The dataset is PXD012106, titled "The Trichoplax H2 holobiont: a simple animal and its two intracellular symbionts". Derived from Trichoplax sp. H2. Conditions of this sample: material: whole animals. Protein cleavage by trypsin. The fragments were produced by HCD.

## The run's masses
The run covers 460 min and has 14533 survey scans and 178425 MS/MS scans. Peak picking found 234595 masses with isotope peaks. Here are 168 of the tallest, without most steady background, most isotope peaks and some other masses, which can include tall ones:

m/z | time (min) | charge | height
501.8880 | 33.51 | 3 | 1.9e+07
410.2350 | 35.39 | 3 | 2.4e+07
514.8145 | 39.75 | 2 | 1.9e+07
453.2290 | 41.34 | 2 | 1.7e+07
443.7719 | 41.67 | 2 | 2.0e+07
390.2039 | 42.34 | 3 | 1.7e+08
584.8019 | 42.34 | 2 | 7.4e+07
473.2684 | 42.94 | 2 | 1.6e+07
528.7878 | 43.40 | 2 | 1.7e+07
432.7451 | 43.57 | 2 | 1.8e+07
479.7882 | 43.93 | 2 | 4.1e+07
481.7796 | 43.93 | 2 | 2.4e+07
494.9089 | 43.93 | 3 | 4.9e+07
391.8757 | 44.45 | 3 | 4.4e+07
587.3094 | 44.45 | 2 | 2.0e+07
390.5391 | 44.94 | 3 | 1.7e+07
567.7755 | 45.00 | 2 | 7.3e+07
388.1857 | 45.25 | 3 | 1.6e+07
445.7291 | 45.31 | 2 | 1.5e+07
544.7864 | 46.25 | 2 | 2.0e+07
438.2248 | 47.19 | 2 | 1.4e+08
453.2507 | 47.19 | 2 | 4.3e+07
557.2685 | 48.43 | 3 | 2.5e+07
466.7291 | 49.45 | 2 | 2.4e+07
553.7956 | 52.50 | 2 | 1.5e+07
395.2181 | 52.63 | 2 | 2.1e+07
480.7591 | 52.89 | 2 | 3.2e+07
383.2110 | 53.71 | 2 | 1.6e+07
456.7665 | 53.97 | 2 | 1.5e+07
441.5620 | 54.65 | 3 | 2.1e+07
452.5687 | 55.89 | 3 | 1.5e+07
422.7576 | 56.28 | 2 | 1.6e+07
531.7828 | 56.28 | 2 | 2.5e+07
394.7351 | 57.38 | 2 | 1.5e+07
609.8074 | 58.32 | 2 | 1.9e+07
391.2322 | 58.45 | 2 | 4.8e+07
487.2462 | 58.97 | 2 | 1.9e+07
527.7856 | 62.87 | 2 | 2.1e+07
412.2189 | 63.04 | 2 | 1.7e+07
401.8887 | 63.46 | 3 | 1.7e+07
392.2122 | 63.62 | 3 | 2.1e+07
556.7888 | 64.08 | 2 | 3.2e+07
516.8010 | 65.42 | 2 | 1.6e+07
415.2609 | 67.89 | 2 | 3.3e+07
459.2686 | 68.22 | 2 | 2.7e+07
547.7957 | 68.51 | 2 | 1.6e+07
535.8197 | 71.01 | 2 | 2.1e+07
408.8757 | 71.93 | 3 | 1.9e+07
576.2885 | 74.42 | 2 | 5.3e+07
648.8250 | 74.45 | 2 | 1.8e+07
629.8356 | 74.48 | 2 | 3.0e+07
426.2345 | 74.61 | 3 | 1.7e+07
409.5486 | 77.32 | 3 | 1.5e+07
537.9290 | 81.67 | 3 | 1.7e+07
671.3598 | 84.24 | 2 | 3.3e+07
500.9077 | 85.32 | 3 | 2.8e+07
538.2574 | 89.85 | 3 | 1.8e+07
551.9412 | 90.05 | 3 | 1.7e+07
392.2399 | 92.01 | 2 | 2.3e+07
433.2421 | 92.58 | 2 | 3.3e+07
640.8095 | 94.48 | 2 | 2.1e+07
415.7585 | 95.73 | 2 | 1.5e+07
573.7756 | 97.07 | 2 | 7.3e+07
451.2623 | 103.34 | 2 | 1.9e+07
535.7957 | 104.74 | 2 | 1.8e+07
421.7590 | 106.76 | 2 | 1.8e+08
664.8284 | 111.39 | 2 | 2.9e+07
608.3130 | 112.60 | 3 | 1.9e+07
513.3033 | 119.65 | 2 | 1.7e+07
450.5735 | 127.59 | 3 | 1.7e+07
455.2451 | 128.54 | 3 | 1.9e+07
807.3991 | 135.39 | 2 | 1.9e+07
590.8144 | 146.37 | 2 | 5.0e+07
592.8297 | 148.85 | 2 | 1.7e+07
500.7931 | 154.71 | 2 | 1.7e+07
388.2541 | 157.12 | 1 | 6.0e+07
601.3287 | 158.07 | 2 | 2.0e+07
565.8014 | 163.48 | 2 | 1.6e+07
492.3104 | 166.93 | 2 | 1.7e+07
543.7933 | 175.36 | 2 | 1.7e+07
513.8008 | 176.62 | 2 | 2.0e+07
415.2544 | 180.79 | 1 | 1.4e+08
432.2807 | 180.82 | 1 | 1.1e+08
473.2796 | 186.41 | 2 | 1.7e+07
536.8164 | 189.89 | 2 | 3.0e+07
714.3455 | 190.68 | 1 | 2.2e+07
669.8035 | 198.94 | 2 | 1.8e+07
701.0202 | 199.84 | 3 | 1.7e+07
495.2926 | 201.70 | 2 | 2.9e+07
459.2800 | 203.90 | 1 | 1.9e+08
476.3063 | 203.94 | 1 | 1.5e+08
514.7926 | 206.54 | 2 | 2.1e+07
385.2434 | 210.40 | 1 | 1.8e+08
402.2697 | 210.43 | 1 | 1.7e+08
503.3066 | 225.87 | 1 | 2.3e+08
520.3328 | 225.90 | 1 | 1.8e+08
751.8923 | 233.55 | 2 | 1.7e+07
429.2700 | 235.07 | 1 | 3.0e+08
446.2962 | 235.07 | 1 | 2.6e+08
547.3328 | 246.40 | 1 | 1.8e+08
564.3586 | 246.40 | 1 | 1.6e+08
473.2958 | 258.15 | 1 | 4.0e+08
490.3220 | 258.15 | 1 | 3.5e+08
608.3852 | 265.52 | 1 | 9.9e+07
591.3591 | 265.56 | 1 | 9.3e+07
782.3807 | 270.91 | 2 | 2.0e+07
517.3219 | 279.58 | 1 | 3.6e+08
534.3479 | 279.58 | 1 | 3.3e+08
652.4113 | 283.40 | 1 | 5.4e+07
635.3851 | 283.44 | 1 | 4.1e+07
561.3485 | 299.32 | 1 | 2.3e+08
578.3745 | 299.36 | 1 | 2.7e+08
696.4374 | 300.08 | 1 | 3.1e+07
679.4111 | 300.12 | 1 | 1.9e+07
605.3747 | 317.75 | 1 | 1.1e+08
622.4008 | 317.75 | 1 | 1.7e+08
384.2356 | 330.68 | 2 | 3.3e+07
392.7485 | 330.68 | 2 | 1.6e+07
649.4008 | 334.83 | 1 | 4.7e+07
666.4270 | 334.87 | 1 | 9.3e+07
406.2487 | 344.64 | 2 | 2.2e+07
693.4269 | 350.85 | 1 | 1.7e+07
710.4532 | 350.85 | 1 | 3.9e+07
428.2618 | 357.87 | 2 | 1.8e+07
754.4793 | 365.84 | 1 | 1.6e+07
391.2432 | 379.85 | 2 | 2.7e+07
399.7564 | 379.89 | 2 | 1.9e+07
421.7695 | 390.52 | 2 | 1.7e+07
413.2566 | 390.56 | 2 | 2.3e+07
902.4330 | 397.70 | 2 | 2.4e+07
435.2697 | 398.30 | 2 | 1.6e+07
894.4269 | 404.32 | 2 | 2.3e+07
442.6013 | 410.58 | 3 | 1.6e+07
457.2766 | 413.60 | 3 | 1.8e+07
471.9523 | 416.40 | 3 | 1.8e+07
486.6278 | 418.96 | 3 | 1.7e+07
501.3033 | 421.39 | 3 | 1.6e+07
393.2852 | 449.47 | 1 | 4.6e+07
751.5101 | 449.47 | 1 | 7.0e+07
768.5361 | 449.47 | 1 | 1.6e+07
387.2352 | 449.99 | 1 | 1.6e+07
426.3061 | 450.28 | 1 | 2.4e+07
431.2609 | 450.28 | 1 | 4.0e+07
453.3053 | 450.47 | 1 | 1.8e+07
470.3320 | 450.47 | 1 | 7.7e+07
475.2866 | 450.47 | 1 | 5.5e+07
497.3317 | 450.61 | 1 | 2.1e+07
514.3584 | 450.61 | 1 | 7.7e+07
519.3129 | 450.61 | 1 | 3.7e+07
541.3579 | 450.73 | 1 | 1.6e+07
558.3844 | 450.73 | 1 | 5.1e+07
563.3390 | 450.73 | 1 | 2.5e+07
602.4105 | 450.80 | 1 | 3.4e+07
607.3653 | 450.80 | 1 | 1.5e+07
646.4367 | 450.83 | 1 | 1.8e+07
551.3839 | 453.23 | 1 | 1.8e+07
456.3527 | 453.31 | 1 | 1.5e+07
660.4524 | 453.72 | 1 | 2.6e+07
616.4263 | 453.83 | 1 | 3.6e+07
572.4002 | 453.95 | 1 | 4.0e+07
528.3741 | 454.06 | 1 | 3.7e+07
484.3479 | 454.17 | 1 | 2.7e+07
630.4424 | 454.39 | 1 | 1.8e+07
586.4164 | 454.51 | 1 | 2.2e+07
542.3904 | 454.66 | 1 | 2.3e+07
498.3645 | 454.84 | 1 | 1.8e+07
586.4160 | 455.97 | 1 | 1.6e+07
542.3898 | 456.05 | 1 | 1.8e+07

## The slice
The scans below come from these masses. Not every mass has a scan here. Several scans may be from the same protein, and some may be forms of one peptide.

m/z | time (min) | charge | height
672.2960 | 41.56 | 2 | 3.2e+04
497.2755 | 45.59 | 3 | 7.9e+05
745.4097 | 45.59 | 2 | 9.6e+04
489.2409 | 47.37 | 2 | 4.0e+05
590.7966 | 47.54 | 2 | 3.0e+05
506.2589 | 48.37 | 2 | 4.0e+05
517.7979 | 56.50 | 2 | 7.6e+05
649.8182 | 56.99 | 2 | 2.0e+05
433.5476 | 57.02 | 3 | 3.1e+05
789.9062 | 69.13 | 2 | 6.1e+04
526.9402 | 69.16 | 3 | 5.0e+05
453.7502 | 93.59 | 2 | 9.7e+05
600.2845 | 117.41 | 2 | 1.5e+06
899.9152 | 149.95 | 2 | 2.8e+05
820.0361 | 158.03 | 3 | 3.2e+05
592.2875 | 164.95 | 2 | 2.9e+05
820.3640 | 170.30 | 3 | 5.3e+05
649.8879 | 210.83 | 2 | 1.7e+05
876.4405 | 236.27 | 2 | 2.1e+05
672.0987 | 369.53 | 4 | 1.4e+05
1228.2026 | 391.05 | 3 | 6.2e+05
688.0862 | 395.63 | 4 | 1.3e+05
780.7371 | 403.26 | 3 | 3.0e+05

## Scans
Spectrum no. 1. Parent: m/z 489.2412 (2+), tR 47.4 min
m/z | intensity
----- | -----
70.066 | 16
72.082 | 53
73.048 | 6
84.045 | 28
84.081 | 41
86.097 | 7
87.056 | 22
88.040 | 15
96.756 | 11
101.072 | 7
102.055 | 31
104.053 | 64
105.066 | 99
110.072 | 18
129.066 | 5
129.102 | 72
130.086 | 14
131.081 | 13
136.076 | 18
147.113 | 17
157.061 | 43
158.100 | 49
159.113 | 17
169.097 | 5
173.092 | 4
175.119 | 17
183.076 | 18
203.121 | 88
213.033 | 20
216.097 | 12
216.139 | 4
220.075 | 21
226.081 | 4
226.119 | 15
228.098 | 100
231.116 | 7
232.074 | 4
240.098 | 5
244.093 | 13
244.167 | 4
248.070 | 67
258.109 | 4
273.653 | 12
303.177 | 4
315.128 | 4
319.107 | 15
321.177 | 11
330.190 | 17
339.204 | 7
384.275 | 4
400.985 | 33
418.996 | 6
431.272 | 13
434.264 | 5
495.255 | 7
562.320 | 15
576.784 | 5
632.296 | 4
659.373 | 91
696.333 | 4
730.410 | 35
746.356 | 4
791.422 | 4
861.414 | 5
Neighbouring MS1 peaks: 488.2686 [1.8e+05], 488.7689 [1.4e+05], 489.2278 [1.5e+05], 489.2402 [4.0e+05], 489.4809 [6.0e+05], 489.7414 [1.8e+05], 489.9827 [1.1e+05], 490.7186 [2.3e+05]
Suggested sequence: SC[+57.0215]APGALSSK
Confidence in the match: 99%
Other contenders: none
Source protein: Melanotransferrin (TRIADDRAFT_52263, B3RM77, Trichoplax adhaerens)
Annotation: P immonium (70.07), K-NH3 immonium (84.08), L/I immonium (86.10), y1-H2O (129.10), y1-NH3 (130.09), y1 (147.11), a2 (220.08), int. APG (226.12), b2 (248.07), b3 (319.11), y3 (321.18), y7++ (330.19), int. PGAL (339.20), y4 (434.26), y6 (562.32), y7 (659.37), y8 (730.41)

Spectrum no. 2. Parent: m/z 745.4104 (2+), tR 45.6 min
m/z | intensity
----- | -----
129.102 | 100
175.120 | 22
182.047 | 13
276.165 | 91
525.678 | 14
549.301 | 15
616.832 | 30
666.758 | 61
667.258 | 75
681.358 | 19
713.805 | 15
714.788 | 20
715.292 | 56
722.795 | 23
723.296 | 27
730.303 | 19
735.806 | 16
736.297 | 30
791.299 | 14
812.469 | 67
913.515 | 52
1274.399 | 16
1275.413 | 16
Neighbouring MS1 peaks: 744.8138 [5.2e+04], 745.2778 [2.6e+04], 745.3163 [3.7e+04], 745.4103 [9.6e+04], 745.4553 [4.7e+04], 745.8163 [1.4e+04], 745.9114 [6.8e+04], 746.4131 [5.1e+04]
Suggested sequence: KEGYVTPIKNQGR
Confidence in the match: 90%
Other contenders: none
Source protein: Cathepsin L (TRIADDRAFT_35658, B3RS81, Trichoplax adhaerens)
Annotation: y1 (175.12), y11++ (616.83), y12++ (681.36), y7 (812.47), y8 (913.52)

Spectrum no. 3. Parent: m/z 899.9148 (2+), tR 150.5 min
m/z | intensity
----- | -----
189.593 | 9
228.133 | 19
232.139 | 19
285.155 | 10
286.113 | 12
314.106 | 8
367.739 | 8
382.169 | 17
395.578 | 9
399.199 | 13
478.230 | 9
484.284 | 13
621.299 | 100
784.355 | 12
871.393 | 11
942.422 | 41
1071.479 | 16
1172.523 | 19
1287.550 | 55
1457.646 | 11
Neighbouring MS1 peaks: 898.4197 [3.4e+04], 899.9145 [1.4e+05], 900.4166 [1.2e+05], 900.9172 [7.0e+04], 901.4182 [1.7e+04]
Suggested sequence: LNNGIDTEASYPYEGR
Confidence in the match: 99%
Other contenders: none
Source protein: Cathepsin L (TRIADDRAFT_35658, B3RS81, Trichoplax adhaerens)
Annotation: b2 (228.13), y2 (232.14), int. NGI (285.16), int. NNG (286.11), b4-NH3 (382.17), b4 (399.20), y5 (621.30), y6 (784.36), y7 (871.39), y8 (942.42), y9 (1071.48), y10 (1172.52), y11 (1287.55), y13 (1457.65)

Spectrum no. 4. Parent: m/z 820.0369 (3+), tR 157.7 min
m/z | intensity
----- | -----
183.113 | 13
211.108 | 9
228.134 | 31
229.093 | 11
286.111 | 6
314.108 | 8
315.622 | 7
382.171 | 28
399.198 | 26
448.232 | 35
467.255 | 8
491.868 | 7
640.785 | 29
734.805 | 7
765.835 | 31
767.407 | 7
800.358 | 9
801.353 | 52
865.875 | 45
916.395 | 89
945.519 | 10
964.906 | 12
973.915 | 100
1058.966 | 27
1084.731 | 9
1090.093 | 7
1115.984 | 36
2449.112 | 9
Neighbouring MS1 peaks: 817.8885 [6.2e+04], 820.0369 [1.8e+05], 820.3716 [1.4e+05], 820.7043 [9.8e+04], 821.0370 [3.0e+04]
Suggested sequence: LNNGIDTEASYPYEGRDDIC[+57.0215]R
Confidence in the match: 99%
Other contenders: none
Source protein: Cathepsin L (TRIADDRAFT_35658, B3RS81, Trichoplax adhaerens)
Annotation: b2-NH3 (211.11), b2 (228.13), int. NN (229.09), b4-NH3 (382.17), b4 (399.20), y3 (448.23), y10++ (640.79), y12++ (765.84), y13++ (801.35), y14++ (865.88), y15++ (916.40), y16-H2O++ (964.91), y16++ (973.92), y18++ (1058.97), y19++ (1115.98)

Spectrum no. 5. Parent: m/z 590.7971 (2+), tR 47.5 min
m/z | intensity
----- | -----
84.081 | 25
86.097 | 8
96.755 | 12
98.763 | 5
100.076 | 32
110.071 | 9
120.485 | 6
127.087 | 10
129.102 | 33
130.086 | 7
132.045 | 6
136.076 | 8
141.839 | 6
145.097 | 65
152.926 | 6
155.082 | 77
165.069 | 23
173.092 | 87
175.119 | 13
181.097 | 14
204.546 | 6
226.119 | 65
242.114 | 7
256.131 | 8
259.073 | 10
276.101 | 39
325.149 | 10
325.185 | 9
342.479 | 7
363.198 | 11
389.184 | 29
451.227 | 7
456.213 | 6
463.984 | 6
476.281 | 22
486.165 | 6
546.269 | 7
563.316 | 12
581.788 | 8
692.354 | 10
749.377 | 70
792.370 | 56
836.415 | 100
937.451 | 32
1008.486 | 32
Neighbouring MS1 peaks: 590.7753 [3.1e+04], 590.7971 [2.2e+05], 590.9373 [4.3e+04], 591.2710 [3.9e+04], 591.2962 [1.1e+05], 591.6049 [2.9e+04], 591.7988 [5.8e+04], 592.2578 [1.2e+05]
Suggested sequence: ATATSGESLSTR
Confidence in the match: 90%
Other contenders: none
Source protein: HP domain-containing protein (TRIADDRAFT_54138, B3RR78, Trichoplax adhaerens)
Annotation: L/I immonium (86.10), a2 (145.10), b2-H2O (155.08), b2 (173.09), y1 (175.12), b3-H2O (226.12), y3 (363.20), y4 (476.28), y11-H2O++ (546.27), y5 (563.32), parent-H2O++ (581.79), y6 (692.35), y7 (749.38), y8 (836.42), y9 (937.45), y10 (1008.49)

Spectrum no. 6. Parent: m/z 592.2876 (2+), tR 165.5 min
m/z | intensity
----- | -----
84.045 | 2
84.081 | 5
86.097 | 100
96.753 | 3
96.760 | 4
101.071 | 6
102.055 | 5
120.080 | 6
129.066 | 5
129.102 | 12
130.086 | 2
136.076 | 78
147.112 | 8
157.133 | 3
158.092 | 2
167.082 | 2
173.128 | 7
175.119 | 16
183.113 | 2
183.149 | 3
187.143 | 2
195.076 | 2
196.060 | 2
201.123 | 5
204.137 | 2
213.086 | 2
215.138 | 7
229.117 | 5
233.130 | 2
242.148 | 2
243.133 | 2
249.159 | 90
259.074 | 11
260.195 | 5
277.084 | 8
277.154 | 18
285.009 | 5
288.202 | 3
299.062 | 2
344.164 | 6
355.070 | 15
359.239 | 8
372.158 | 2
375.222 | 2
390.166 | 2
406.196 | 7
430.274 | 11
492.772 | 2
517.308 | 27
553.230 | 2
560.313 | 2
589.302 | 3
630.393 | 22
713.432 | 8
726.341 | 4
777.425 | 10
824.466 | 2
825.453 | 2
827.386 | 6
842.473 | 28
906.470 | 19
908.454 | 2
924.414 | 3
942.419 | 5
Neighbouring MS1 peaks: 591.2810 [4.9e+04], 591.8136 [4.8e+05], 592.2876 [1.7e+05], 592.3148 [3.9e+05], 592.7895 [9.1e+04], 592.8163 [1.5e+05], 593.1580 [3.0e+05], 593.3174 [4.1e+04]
Suggested sequence: GAIDTGYMDIK
Confidence in the match: 99%
Other contenders: none
Source protein: Cathepsin L (TRIADDRAFT_35658, B3RS81, Trichoplax adhaerens)
Annotation: K-NH3 immonium (84.08), L/I immonium (86.10), a2 (101.07), b2 (129.07), y1-H2O (129.10), y1-NH3 (130.09), Y immonium (136.08), y1 (147.11), b3 (242.15), y2 (260.20), y3 (375.22), y6 (726.34), y7 (827.39), y8-H2O (924.41), y8 (942.42)
Apparently also in the isolation window: YIEM[+15.9949]ISAAIR [z=2] - y1 (175.12), b2 (277.15), y2 (288.20), y3 (359.24), b3 (406.20), y4 (430.27), y5 (517.31), b4 (553.23), y6 (630.39), y7 (777.43), y8 (906.47)

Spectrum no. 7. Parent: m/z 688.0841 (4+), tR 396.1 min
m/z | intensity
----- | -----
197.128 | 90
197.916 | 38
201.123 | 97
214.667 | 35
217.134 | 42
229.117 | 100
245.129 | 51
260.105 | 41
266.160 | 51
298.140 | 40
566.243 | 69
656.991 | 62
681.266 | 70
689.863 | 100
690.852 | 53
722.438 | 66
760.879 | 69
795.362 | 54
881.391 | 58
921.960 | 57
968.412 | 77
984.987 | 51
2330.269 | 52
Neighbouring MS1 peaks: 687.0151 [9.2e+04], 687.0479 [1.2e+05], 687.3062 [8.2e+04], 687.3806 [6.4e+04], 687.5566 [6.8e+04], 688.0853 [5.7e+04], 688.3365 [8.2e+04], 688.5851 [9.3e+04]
Suggested sequence: KHPVLFPFIEC[+57.0215]VEGQSSLDC[+57.0215]MQK
Confidence in the match: 90%
Other contenders: none
Source protein: Melanotransferrin (TRIADDRAFT_52263, B3RM77, Trichoplax adhaerens)
Annotation: b2 (266.16), y4 (566.24), y5 (681.27), b6 (722.44), y7 (881.39), y8 (968.41)

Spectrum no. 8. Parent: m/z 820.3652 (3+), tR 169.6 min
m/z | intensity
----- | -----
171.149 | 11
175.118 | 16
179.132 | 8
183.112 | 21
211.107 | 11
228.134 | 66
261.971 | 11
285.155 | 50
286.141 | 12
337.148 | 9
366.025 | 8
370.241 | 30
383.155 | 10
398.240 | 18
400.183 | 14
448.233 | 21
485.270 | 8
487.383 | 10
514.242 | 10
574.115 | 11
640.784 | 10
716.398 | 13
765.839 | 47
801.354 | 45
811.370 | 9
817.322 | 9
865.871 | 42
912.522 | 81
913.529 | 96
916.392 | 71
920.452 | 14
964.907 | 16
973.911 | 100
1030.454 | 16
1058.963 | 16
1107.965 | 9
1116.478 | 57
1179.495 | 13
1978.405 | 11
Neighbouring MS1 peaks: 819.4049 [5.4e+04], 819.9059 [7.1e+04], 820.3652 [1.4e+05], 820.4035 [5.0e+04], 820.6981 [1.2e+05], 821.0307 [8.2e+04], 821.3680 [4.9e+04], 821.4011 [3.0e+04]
Relative to scan 4, the neutral mass is about 0.98 Da heavier. The peaks in common include that scan's y3, y10++, y12++, y13++, y14++, y15++, y16++ and y18++. Shifted by that mass, divided by the ion's charge: scan 4's b4 to 400.18, y19++ to 1116.48.
Suggested sequence: LNN[+0.9840]GIDTEASYPYEGRDDIC[+57.0215]R
Confidence in the match: 99%
Other contenders: none
Source protein: Cathepsin L (TRIADDRAFT_35658, B3RS81, Trichoplax adhaerens)
Annotation: y1 (175.12), b2-NH3 (211.11), b2 (228.13), int. N[+0.9840]GI (286.14), b4-NH3 (383.16), b4 (400.18), y3 (448.23), y10++ (640.78), y12++ (765.84), y13++ (801.35), y14++ (865.87), y15++ (916.39), y16-H2O++ (964.91), y16++ (973.91), y17++ (1030.45), y18++ (1058.96), y19-NH3++ (1107.97), y19++ (1116.48)

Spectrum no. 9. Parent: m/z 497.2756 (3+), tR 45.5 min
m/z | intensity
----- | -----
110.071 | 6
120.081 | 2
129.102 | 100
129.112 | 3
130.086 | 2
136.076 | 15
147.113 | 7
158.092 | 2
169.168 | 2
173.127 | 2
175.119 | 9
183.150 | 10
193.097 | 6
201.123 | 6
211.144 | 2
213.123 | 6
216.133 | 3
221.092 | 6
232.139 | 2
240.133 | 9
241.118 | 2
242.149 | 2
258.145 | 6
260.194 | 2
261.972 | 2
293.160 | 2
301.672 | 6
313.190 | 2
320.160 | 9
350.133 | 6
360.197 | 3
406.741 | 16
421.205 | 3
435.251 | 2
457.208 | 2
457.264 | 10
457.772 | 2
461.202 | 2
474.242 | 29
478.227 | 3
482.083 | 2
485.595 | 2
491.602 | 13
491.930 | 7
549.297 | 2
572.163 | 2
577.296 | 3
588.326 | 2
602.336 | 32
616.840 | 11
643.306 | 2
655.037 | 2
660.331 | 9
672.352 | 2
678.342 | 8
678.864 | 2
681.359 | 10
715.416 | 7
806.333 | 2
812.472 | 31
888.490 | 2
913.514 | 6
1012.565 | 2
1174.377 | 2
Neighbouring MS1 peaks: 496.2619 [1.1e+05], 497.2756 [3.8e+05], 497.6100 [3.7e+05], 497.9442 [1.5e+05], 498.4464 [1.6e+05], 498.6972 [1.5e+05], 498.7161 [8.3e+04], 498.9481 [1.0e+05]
The same neutral mass as scan 2, at another charge and at about the same time. The peaks in common include that scan's y1, y7, y8, y11++ and y12++.
Suggested sequence: KEGYVTPIKNQGR
Confidence in the match: 99%
Other contenders: none
Source protein: Cathepsin L (TRIADDRAFT_35658, B3RS81, Trichoplax adhaerens)
Annotation: R immonium (129.11), Y immonium (136.08), y1-NH3 (158.09), int. VT-CO (173.13), y1 (175.12), int. PI-CO (183.15), int. GY-CO (193.10), int. VT (201.12), int. PI (211.14), int. GY (221.09), y2 (232.14), b2-H2O (240.13), b2-NH3 (241.12), b2 (258.15), y5-NH3++ (293.16), y5++ (301.67), int. GYV (320.16), int. EGY (350.13), y3 (360.20), y7++ (406.74), int. GYVT (421.21), y4-NH3 (457.21), y8++ (457.26), b4-NH3 (461.20), y4 (474.24), b4 (478.23), parent-NH3+++ (491.60), b5 (577.30), y10++ (588.33), y5 (602.34), y11++ (616.84), b6-H2O (660.33), y12-H2O++ (672.35), b6 (678.34), y12++ (681.36), y6 (715.42), y7 (812.47), b8 (888.49), y8 (913.51)

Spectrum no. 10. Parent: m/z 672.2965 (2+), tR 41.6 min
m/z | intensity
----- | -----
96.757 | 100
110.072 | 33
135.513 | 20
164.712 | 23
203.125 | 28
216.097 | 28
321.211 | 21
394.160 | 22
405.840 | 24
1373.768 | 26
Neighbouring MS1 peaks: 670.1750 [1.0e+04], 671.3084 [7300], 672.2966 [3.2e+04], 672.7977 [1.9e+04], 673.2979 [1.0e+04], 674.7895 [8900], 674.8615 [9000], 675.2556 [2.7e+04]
Suggested sequence: no reliable match

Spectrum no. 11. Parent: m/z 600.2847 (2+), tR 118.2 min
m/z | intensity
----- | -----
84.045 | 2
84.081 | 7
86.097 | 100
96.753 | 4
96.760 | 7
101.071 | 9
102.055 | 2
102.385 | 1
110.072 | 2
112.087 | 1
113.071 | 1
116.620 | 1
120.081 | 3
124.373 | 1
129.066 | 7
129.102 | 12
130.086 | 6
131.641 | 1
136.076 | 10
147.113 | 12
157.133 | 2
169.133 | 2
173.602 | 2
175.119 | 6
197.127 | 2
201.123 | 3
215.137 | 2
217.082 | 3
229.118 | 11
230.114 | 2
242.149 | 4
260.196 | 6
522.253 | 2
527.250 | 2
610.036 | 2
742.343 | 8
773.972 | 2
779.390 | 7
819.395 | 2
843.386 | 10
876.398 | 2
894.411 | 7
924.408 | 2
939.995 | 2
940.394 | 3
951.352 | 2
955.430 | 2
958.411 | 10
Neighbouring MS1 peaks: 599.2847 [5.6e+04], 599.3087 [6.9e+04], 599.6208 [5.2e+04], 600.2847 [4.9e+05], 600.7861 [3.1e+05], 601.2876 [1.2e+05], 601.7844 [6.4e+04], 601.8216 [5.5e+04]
Against scan 6, the neutral mass is about 15.99 Da heavier. Recurring here: scan 6's b2, b3, y1 and y2. Moved by the same mass: scan 6's y6 to 742.34, y7 to 843.39, y8 to 958.41.
Suggested sequence: GAIDTGYM[+15.9949]DIK
Confidence in the match: 99%
Other contenders: none
Source protein: Cathepsin L (TRIADDRAFT_35658, B3RS81, Trichoplax adhaerens)
Annotation: K-NH3 immonium (84.08), L/I immonium (86.10), a2 (101.07), b2 (129.07), y1-H2O (129.10), y1-NH3 (130.09), Y immonium (136.08), y1 (147.11), int. ID-CO (201.12), int. DT (217.08), int. ID (229.12), b3 (242.15), y2 (260.20), y4 (522.25), y9-H2O++ (527.25), y6 (742.34), y7-CH4SO (779.39), y7 (843.39), y8-CH4SO (894.41), y8-H2O (940.39), y8 (958.41)

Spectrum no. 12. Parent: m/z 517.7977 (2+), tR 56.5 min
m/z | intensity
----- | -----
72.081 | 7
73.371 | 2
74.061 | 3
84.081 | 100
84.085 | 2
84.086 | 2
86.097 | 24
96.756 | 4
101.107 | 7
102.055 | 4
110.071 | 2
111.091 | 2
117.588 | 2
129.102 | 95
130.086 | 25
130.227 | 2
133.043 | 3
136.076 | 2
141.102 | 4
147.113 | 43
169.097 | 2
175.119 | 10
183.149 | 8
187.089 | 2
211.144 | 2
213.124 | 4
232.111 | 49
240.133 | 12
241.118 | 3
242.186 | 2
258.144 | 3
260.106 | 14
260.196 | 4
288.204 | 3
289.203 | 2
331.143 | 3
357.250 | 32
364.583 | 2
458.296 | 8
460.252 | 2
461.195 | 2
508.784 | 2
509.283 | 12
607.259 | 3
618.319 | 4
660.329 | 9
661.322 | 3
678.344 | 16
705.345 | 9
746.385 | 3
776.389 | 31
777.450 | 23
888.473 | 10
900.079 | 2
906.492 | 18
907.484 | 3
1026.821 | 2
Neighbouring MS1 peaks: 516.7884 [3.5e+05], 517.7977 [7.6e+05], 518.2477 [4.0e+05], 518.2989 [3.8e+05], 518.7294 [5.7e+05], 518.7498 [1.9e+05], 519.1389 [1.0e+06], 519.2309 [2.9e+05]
Against scan 9, the neutral mass is about 455.22 Da lighter. Recurring here: that scan's b2, b6 and b8. Shifted by that mass: that scan's y5 to 147.11 (y1 here), y6 to 260.20 (y2 here), y7 to 357.25 (y3 here), y8 to 458.30 (y4 here).
Suggested sequence: KEGYVTPIK
Confidence in the match: 99%
Other contenders: none
Source protein: Cathepsin L (TRIADDRAFT_35658, B3RS81, Trichoplax adhaerens)
Annotation: V immonium (72.08), T immonium (74.06), K-NH3 immonium (84.08), L/I immonium (86.10), a1 (101.11), E immonium (102.06), y1-H2O (129.10), y1-NH3 (130.09), Y immonium (136.08), y1 (147.11), int. PI-CO (183.15), int. PI (211.14), b2-H2O (240.13), b2-NH3 (241.12), y2-H2O (242.19), b2 (258.14), y2 (260.20), y3 (357.25), y4 (458.30), parent-NH3++ (509.28), b6-H2O (660.33), b6-NH3 (661.32), b6 (678.34), y7 (777.45), b8 (888.47), y8 (906.49)

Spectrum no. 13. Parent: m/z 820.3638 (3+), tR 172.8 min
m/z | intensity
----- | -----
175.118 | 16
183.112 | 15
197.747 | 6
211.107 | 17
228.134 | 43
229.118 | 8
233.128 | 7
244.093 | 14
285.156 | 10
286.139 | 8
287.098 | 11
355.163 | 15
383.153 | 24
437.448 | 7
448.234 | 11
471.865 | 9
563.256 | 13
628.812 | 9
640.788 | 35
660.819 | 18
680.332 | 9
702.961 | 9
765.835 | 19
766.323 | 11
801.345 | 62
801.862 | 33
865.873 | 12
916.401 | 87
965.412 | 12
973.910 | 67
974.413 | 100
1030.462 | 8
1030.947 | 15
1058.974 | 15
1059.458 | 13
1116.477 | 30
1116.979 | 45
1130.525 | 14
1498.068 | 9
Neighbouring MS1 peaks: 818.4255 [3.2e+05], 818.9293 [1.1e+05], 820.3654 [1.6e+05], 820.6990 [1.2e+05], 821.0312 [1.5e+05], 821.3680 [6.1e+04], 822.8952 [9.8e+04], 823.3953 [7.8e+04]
Suggested sequence: LNN[+0.9840]GIDTEASYPYEGRDDIC[+57.0215]R
Confidence in the match: 40%
Other contenders: none
Source protein: Cathepsin L (TRIADDRAFT_35658, B3RS81, Trichoplax adhaerens), if the peptide is right
Annotation: y1 (175.12), b2-NH3 (211.11), b2 (228.13), int. ID (229.12), int. N[+0.9840]GI (286.14), int. NN[+0.9840]G (287.10), b4-NH3 (383.15), y3 (448.23), y4 (563.26), y10++ (640.79), y12++ (765.84), y13++ (801.35), y14++ (865.87), y15++ (916.40), y16-NH3++ (965.41), y16++ (973.91), y16++ 13C (974.41), y17++ (1030.46), y18++ (1058.97), y19++ (1116.48), y19++ 13C (1116.98)

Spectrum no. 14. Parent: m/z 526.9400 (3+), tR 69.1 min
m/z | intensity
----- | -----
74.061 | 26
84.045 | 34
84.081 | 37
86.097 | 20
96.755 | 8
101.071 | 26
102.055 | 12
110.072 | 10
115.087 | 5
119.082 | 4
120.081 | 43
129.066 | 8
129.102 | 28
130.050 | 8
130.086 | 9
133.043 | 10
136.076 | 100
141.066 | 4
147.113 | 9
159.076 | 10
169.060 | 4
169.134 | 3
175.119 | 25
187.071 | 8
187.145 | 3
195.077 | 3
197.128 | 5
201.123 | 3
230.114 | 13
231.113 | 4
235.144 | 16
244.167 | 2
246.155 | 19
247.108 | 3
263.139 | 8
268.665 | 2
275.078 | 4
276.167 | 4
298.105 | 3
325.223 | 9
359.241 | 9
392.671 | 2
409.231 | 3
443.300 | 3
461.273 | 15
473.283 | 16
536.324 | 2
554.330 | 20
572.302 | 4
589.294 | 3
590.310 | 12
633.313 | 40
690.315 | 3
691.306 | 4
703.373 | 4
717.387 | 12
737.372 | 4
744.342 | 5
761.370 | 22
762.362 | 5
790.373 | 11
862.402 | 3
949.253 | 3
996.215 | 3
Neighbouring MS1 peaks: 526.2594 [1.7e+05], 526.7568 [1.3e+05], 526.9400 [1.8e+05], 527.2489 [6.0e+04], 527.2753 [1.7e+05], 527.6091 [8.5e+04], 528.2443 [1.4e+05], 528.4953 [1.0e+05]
Suggested sequence: KPVTQYTQC[+57.0215]NLAR
Confidence in the match: 99%
Other contenders: none
Source protein: Melanotransferrin (TRIADDRAFT_52263, B3RM77, Trichoplax adhaerens)
Annotation: T immonium (74.06), Q-NH3 immonium (84.05), K-NH3 immonium (84.08), L/I immonium (86.10), Q immonium (101.07), C(cam) immonium (133.04), Y immonium (136.08), y1 (175.12), y2 (246.16), b5-H2O++ (268.67), b3 (325.22), y3 (359.24), y4 (473.28), b5-H2O (536.32), b5 (554.33), int. PVTQY (589.29), y5 (633.31), b6 (717.39), y6-NH3 (744.34), y6 (761.37)

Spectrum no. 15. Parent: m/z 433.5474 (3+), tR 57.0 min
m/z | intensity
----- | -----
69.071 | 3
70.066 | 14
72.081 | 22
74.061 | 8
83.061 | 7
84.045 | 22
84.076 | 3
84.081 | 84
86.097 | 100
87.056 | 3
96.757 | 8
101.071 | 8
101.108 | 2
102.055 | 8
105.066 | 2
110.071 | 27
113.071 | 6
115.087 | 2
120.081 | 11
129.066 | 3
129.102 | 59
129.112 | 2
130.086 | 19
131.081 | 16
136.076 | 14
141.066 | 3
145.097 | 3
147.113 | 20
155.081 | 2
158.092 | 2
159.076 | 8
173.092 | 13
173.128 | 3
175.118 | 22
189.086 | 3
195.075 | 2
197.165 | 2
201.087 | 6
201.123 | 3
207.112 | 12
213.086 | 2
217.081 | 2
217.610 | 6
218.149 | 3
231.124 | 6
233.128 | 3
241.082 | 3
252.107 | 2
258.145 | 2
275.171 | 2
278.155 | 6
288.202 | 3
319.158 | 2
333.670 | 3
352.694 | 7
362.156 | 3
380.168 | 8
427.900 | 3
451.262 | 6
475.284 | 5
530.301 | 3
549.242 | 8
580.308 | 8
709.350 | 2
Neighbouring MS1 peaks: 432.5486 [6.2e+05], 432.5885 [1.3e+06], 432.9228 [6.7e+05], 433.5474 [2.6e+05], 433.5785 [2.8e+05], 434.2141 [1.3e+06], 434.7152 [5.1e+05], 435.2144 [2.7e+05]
Suggested sequence: HNQVGTIDC[+57.0215]VR
Confidence in the match: 95%
Other contenders: none
Source protein: Melanotransferrin (TRIADDRAFT_52263, B3RM77, Trichoplax adhaerens)
Annotation: V immonium (72.08), T immonium (74.06), Q-NH3 immonium (84.05), L/I immonium (86.10), N immonium (87.06), Q immonium (101.07), H immonium (110.07), R immonium (129.11), y1-NH3 (158.09), y1 (175.12), y3++ (217.61), b2 (252.11), int. VGT (258.15), b6++ (319.16), b3-H2O (362.16), b3 (380.17), y4 (549.24)

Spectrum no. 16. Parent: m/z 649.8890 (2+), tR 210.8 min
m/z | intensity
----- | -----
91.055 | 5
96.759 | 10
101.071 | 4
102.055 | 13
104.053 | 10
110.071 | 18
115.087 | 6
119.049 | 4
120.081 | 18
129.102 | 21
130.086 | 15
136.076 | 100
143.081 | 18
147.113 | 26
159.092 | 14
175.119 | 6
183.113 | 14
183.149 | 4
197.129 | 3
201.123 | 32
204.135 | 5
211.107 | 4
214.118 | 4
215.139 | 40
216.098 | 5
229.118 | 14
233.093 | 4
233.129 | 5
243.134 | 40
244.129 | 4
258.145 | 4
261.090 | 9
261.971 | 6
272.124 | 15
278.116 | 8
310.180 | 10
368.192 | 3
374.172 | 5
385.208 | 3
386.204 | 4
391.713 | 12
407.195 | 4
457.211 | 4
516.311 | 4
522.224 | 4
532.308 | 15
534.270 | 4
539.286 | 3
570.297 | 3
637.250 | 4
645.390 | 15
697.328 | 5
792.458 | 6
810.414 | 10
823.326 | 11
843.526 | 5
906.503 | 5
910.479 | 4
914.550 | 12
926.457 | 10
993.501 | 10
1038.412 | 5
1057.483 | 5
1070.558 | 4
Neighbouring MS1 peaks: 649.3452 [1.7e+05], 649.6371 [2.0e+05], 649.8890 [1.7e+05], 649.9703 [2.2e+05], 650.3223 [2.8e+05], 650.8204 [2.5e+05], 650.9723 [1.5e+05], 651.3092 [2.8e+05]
Suggested sequence: AAEIATLIIQQK
Confidence in the match: 99%
Other contenders: none
Source protein: HP domain-containing protein (TRIADDRAFT_54138, B3RR78, Trichoplax adhaerens)
Annotation: Q immonium (101.07), E immonium (102.06), a2 (115.09), y1-H2O (129.10), y1-NH3 (130.09), b2 (143.08), y1 (147.11), a3 (244.13), y2-NH3 (258.15), b3 (272.12), b4 (385.21), y3-NH3 (386.20), y4 (516.31), b6-H2O (539.29), y7 (843.53)
Apparently also in the isolation window: EVYNFLATAAAK [z=2] - b2 (229.12), y6 (532.31), y7 (645.39), y8 (792.46), y9 (906.50)

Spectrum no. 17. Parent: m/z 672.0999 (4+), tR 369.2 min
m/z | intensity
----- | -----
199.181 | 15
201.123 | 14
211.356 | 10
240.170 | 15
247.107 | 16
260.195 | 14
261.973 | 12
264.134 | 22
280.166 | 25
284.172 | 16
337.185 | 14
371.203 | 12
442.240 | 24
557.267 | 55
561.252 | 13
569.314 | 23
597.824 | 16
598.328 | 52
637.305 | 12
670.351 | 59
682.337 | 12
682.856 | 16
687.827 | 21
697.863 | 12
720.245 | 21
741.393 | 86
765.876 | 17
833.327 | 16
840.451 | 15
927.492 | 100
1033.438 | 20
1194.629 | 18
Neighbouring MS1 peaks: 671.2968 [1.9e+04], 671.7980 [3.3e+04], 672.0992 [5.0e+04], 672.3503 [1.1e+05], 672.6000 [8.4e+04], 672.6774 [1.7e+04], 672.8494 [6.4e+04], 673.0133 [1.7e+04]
Suggested sequence: QYSEDDLKAAVATVGPISVAIDASHK
Confidence in the match: 90%
Other contenders: none
Source protein: Cathepsin L (TRIADDRAFT_35658, B3RS81, Trichoplax adhaerens)
Annotation: int. TV (201.12), a2 (264.13), y2 (284.17), y3 (371.20), y4 (442.24), y5 (557.27), b10++ (561.25), y11++ (569.31), y12++ (597.82), b12-H2O++ (637.31), y6 (670.35), b13-H2O++ (687.83), b6-H2O (720.25), y7 (741.39), b15-H2O++ (765.88), b7-H2O (833.33), y8 (840.45), y9 (927.49), b9-NH3 (1033.44), y12 (1194.63)

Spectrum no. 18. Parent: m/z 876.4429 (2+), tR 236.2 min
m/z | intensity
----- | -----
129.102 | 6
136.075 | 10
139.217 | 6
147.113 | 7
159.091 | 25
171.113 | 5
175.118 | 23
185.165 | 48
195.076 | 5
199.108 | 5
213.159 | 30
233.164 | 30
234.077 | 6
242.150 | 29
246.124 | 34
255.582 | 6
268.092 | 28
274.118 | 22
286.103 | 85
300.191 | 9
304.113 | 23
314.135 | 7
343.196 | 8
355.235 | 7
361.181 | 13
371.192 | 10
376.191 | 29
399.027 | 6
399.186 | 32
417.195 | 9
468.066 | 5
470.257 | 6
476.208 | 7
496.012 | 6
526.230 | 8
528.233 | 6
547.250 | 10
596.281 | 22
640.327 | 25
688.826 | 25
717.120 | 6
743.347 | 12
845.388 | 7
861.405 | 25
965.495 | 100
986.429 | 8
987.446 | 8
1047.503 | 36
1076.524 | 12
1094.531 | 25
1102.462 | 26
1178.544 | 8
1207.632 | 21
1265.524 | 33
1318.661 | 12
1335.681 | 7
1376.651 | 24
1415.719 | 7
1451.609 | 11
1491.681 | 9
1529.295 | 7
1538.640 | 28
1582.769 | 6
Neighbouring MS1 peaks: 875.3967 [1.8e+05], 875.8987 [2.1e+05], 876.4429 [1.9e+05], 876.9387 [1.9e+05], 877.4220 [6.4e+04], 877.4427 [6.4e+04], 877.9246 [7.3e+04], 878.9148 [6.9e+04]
Suggested sequence: DSTIQLEPLDSAATYK
Confidence in the match: 90%
Other contenders: none
Source protein: Melanotransferrin (TRIADDRAFT_52263, B3RM77, Trichoplax adhaerens)
Annotation: y1-H2O (129.10), Y immonium (136.08), y1 (147.11), b3-H2O (286.10), b3 (304.11), int. TIQ (343.20), int. IQL (355.24), int. QLE (371.19), b4-H2O (399.19), b4 (417.20), b5-NH3 (528.23), y6 (640.33), y9 (965.50), y10-H2O (1076.52), y10 (1094.53), y11 (1207.63), y12-NH3 (1318.66), y12 (1335.68)
Apparently also in the isolation window: LVSWYDNEFGYSNR [z=2] - y1 (175.12), b2 (213.16), b3 (300.19), y3 (376.19), y5 (596.28), y6 (743.35), y8 (986.43)

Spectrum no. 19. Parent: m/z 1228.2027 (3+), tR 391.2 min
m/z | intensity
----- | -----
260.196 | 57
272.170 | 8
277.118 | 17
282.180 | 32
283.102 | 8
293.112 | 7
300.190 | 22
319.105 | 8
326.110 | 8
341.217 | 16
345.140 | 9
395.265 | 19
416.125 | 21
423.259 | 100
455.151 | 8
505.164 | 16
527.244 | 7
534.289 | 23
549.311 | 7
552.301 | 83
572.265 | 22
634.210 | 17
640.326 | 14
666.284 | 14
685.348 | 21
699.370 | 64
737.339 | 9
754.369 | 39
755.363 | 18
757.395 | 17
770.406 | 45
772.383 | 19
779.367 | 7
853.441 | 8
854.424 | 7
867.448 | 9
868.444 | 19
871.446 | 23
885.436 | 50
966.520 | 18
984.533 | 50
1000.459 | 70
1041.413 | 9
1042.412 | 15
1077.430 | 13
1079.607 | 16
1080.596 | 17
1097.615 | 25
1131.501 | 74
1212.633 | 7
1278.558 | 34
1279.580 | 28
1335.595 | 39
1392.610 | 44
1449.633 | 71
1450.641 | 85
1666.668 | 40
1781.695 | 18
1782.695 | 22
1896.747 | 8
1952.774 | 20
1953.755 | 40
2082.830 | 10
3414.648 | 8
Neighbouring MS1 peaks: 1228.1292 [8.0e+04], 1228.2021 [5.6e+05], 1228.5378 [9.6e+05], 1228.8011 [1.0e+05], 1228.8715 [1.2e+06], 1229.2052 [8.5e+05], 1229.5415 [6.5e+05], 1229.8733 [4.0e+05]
Suggested sequence: LVSLSEQNLIDC[+57.0215]SAAEGNDGC[+57.0215]GGGFMDDAFEYIK
Confidence in the match: 99%
Other contenders: none
Source protein: Cathepsin L (TRIADDRAFT_35658, B3RS81, Trichoplax adhaerens)
Annotation: y2 (260.20), int. FE (277.12), b3-H2O (282.18), int. EY (293.11), b3 (300.19), int. C[+57.0215]SA (319.11), int. NLI (341.22), int. SEQ (345.14), b4-H2O (395.27), y3 (423.26), y4-H2O (534.29), y4 (552.30), y5 (699.37), y6 (770.41), b8-H2O (853.44), b8-NH3 (854.42), b8 (871.45), y7 (885.44), b9-H2O (966.52), b9 (984.53), y8 (1000.46), y19++ (1041.41), b10-H2O (1079.61), b10-NH3 (1080.60), b10 (1097.62), y9 (1131.50), b11 (1212.63), y10 (1278.56), y11 (1335.60), y12 (1392.61), y13 (1449.63), y13 13C (1450.64), y15 (1666.67), y16 (1781.70), y16 13C (1782.70), y18 (1952.77)

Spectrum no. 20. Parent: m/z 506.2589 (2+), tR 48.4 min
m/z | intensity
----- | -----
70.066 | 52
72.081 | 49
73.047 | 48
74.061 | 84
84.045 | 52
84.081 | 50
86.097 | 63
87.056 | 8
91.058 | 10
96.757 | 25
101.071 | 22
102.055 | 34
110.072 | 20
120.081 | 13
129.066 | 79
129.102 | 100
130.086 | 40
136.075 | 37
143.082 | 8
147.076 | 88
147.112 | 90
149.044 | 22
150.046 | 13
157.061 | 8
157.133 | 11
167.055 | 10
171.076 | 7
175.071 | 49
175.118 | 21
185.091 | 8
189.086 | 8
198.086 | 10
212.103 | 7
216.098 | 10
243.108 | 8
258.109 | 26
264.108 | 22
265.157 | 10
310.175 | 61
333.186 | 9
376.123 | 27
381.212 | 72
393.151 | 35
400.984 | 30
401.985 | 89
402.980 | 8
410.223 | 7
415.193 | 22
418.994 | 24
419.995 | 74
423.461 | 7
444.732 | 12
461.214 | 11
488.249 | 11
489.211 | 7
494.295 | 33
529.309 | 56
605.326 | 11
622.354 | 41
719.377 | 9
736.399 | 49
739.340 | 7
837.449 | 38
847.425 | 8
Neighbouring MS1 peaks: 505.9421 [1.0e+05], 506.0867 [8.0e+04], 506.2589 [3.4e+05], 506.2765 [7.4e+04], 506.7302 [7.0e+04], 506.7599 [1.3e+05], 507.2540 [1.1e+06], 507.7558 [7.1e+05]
Suggested sequence: SSTNQIAYK
Confidence in the match: 99%
Other contenders: none
Source protein: Melanotransferrin (TRIADDRAFT_52263, B3RM77, Trichoplax adhaerens)
Annotation: T immonium (74.06), Q-NH3 immonium (84.05), K-NH3 immonium (84.08), L/I immonium (86.10), N immonium (87.06), Q immonium (101.07), y1-H2O (129.10), y1-NH3 (130.09), Y immonium (136.08), a2 (147.08), y1 (147.11), b2-H2O (157.06), b2 (175.07), b3-H2O (258.11), y2 (310.18), y3 (381.21), y7-H2O++ (410.22), y4 (494.30), y5-NH3 (605.33), y5 (622.35), y6-NH3 (719.38), y6 (736.40), y7 (837.45)

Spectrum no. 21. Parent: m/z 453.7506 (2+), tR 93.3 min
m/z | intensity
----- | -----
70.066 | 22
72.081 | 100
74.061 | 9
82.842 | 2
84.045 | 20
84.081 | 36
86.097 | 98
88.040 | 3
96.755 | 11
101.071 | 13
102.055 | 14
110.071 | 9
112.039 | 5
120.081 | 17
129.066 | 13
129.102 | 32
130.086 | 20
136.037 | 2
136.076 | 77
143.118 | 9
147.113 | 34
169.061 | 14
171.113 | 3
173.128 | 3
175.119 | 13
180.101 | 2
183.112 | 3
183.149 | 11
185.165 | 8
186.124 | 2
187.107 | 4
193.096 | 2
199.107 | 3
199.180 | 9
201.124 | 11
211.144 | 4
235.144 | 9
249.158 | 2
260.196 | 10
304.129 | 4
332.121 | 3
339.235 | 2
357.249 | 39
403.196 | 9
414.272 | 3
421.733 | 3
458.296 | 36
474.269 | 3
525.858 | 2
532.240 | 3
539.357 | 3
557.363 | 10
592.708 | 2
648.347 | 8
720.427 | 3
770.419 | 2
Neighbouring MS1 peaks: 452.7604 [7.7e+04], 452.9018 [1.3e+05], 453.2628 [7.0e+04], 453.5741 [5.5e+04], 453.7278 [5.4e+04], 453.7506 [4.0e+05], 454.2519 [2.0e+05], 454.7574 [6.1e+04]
Relative to scan 12, the neutral mass is about 128.09 Da lighter. Shared peaks include that scan's y1, y2, y3 and y4.
Suggested sequence: EGYVTPIK
Confidence in the match: 99%
Other contenders: none
Source protein: Cathepsin L (TRIADDRAFT_35658, B3RS81, Trichoplax adhaerens)
Annotation: P immonium (70.07), V immonium (72.08), T immonium (74.06), E-H2O immonium (84.05), K-NH3 immonium (84.08), L/I immonium (86.10), a1 (102.06), y1-H2O (129.10), y1-NH3 (130.09), Y immonium (136.08), y1 (147.11), b2-H2O (169.06), int. TP-CO (171.11), int. VT-CO (173.13), int. VT-H2O (183.11), int. PI-CO (183.15), int. TP (199.11), int. VT (201.12), int. PI (211.14), y2 (260.20), b3-H2O (332.12), y3 (357.25), y4 (458.30), b5-H2O (532.24), y5-H2O (539.36), y5 (557.36), y6 (720.43)

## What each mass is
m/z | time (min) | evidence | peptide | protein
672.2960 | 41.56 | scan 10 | unlabelled | -
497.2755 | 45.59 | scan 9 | KEGYVTPIKNQGR | Cathepsin L (B3RS81)
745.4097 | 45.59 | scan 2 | KEGYVTPIKNQGR | Cathepsin L (B3RS81)
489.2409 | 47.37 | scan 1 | SC[+57.0215]APGALSSK | Melanotransferrin (B3RM77)
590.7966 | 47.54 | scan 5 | ATATSGESLSTR | HP domain-containing protein (B3RR78)
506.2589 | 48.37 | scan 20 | SSTNQIAYK | Melanotransferrin (B3RM77)
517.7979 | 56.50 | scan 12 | KEGYVTPIK | Cathepsin L (B3RS81)
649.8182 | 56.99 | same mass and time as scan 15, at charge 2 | HNQVGTIDC[+57.0215]VR | Melanotransferrin (B3RM77)
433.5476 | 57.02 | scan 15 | HNQVGTIDC[+57.0215]VR | Melanotransferrin (B3RM77)
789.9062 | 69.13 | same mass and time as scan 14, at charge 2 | KPVTQYTQC[+57.0215]NLAR | Melanotransferrin (B3RM77)
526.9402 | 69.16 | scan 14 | KPVTQYTQC[+57.0215]NLAR | Melanotransferrin (B3RM77)
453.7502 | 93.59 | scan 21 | EGYVTPIK | Cathepsin L (B3RS81)
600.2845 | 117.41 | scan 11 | GAIDTGYM[+15.9949]DIK | Cathepsin L (B3RS81)
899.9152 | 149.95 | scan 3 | LNNGIDTEASYPYEGR | Cathepsin L (B3RS81)
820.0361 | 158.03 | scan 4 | LNNGIDTEASYPYEGRDDIC[+57.0215]R | Cathepsin L (B3RS81)
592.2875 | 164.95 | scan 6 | GAIDTGYMDIK | Cathepsin L (B3RS81)
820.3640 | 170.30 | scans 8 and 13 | LNN[+0.9840]GIDTEASYPYEGRDDIC[+57.0215]R | Cathepsin L (B3RS81)
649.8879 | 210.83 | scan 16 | AAEIATLIIQQK | HP domain-containing protein (B3RR78)
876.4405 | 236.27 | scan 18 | DSTIQLEPLDSAATYK | Melanotransferrin (B3RM77)
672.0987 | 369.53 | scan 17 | QYSEDDLKAAVATVGPISVAIDASHK | Cathepsin L (B3RS81)
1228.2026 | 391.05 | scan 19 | LVSLSEQNLIDC[+57.0215]SAAEGNDGC[+57.0215]GGGFMDDAFEYIK | Cathepsin L (B3RS81)
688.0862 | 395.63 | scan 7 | KHPVLFPFIEC[+57.0215]VEGQSSLDC[+57.0215]MQK | Melanotransferrin (B3RM77)
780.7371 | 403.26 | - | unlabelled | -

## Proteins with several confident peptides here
- Scans 1, 7, 14, 15, 18 and 20: 6 peptides of Melanotransferrin (TRIADDRAFT_52263, B3RM77, Trichoplax adhaerens). These scans cover residues 46-56, 171-180, 388-410, 615-627, 640-648 and 690-705 of its 754 residues.
- Scans 2, 3, 4, 6, 8, 9, 11, 12, 17, 19 and 21: 8 peptides of Cathepsin L (TRIADDRAFT_35658, B3RS81, Trichoplax adhaerens). These scans cover residues 117-129, 153-207 and 214-250 of its 325 residues. Scan 13 may belong here too.
- Scans 5 and 16: 2 peptides of HP domain-containing protein (TRIADDRAFT_54138, B3RR78, Trichoplax adhaerens). These scans cover residues 715-726 and 821-832 of its 1548 residues.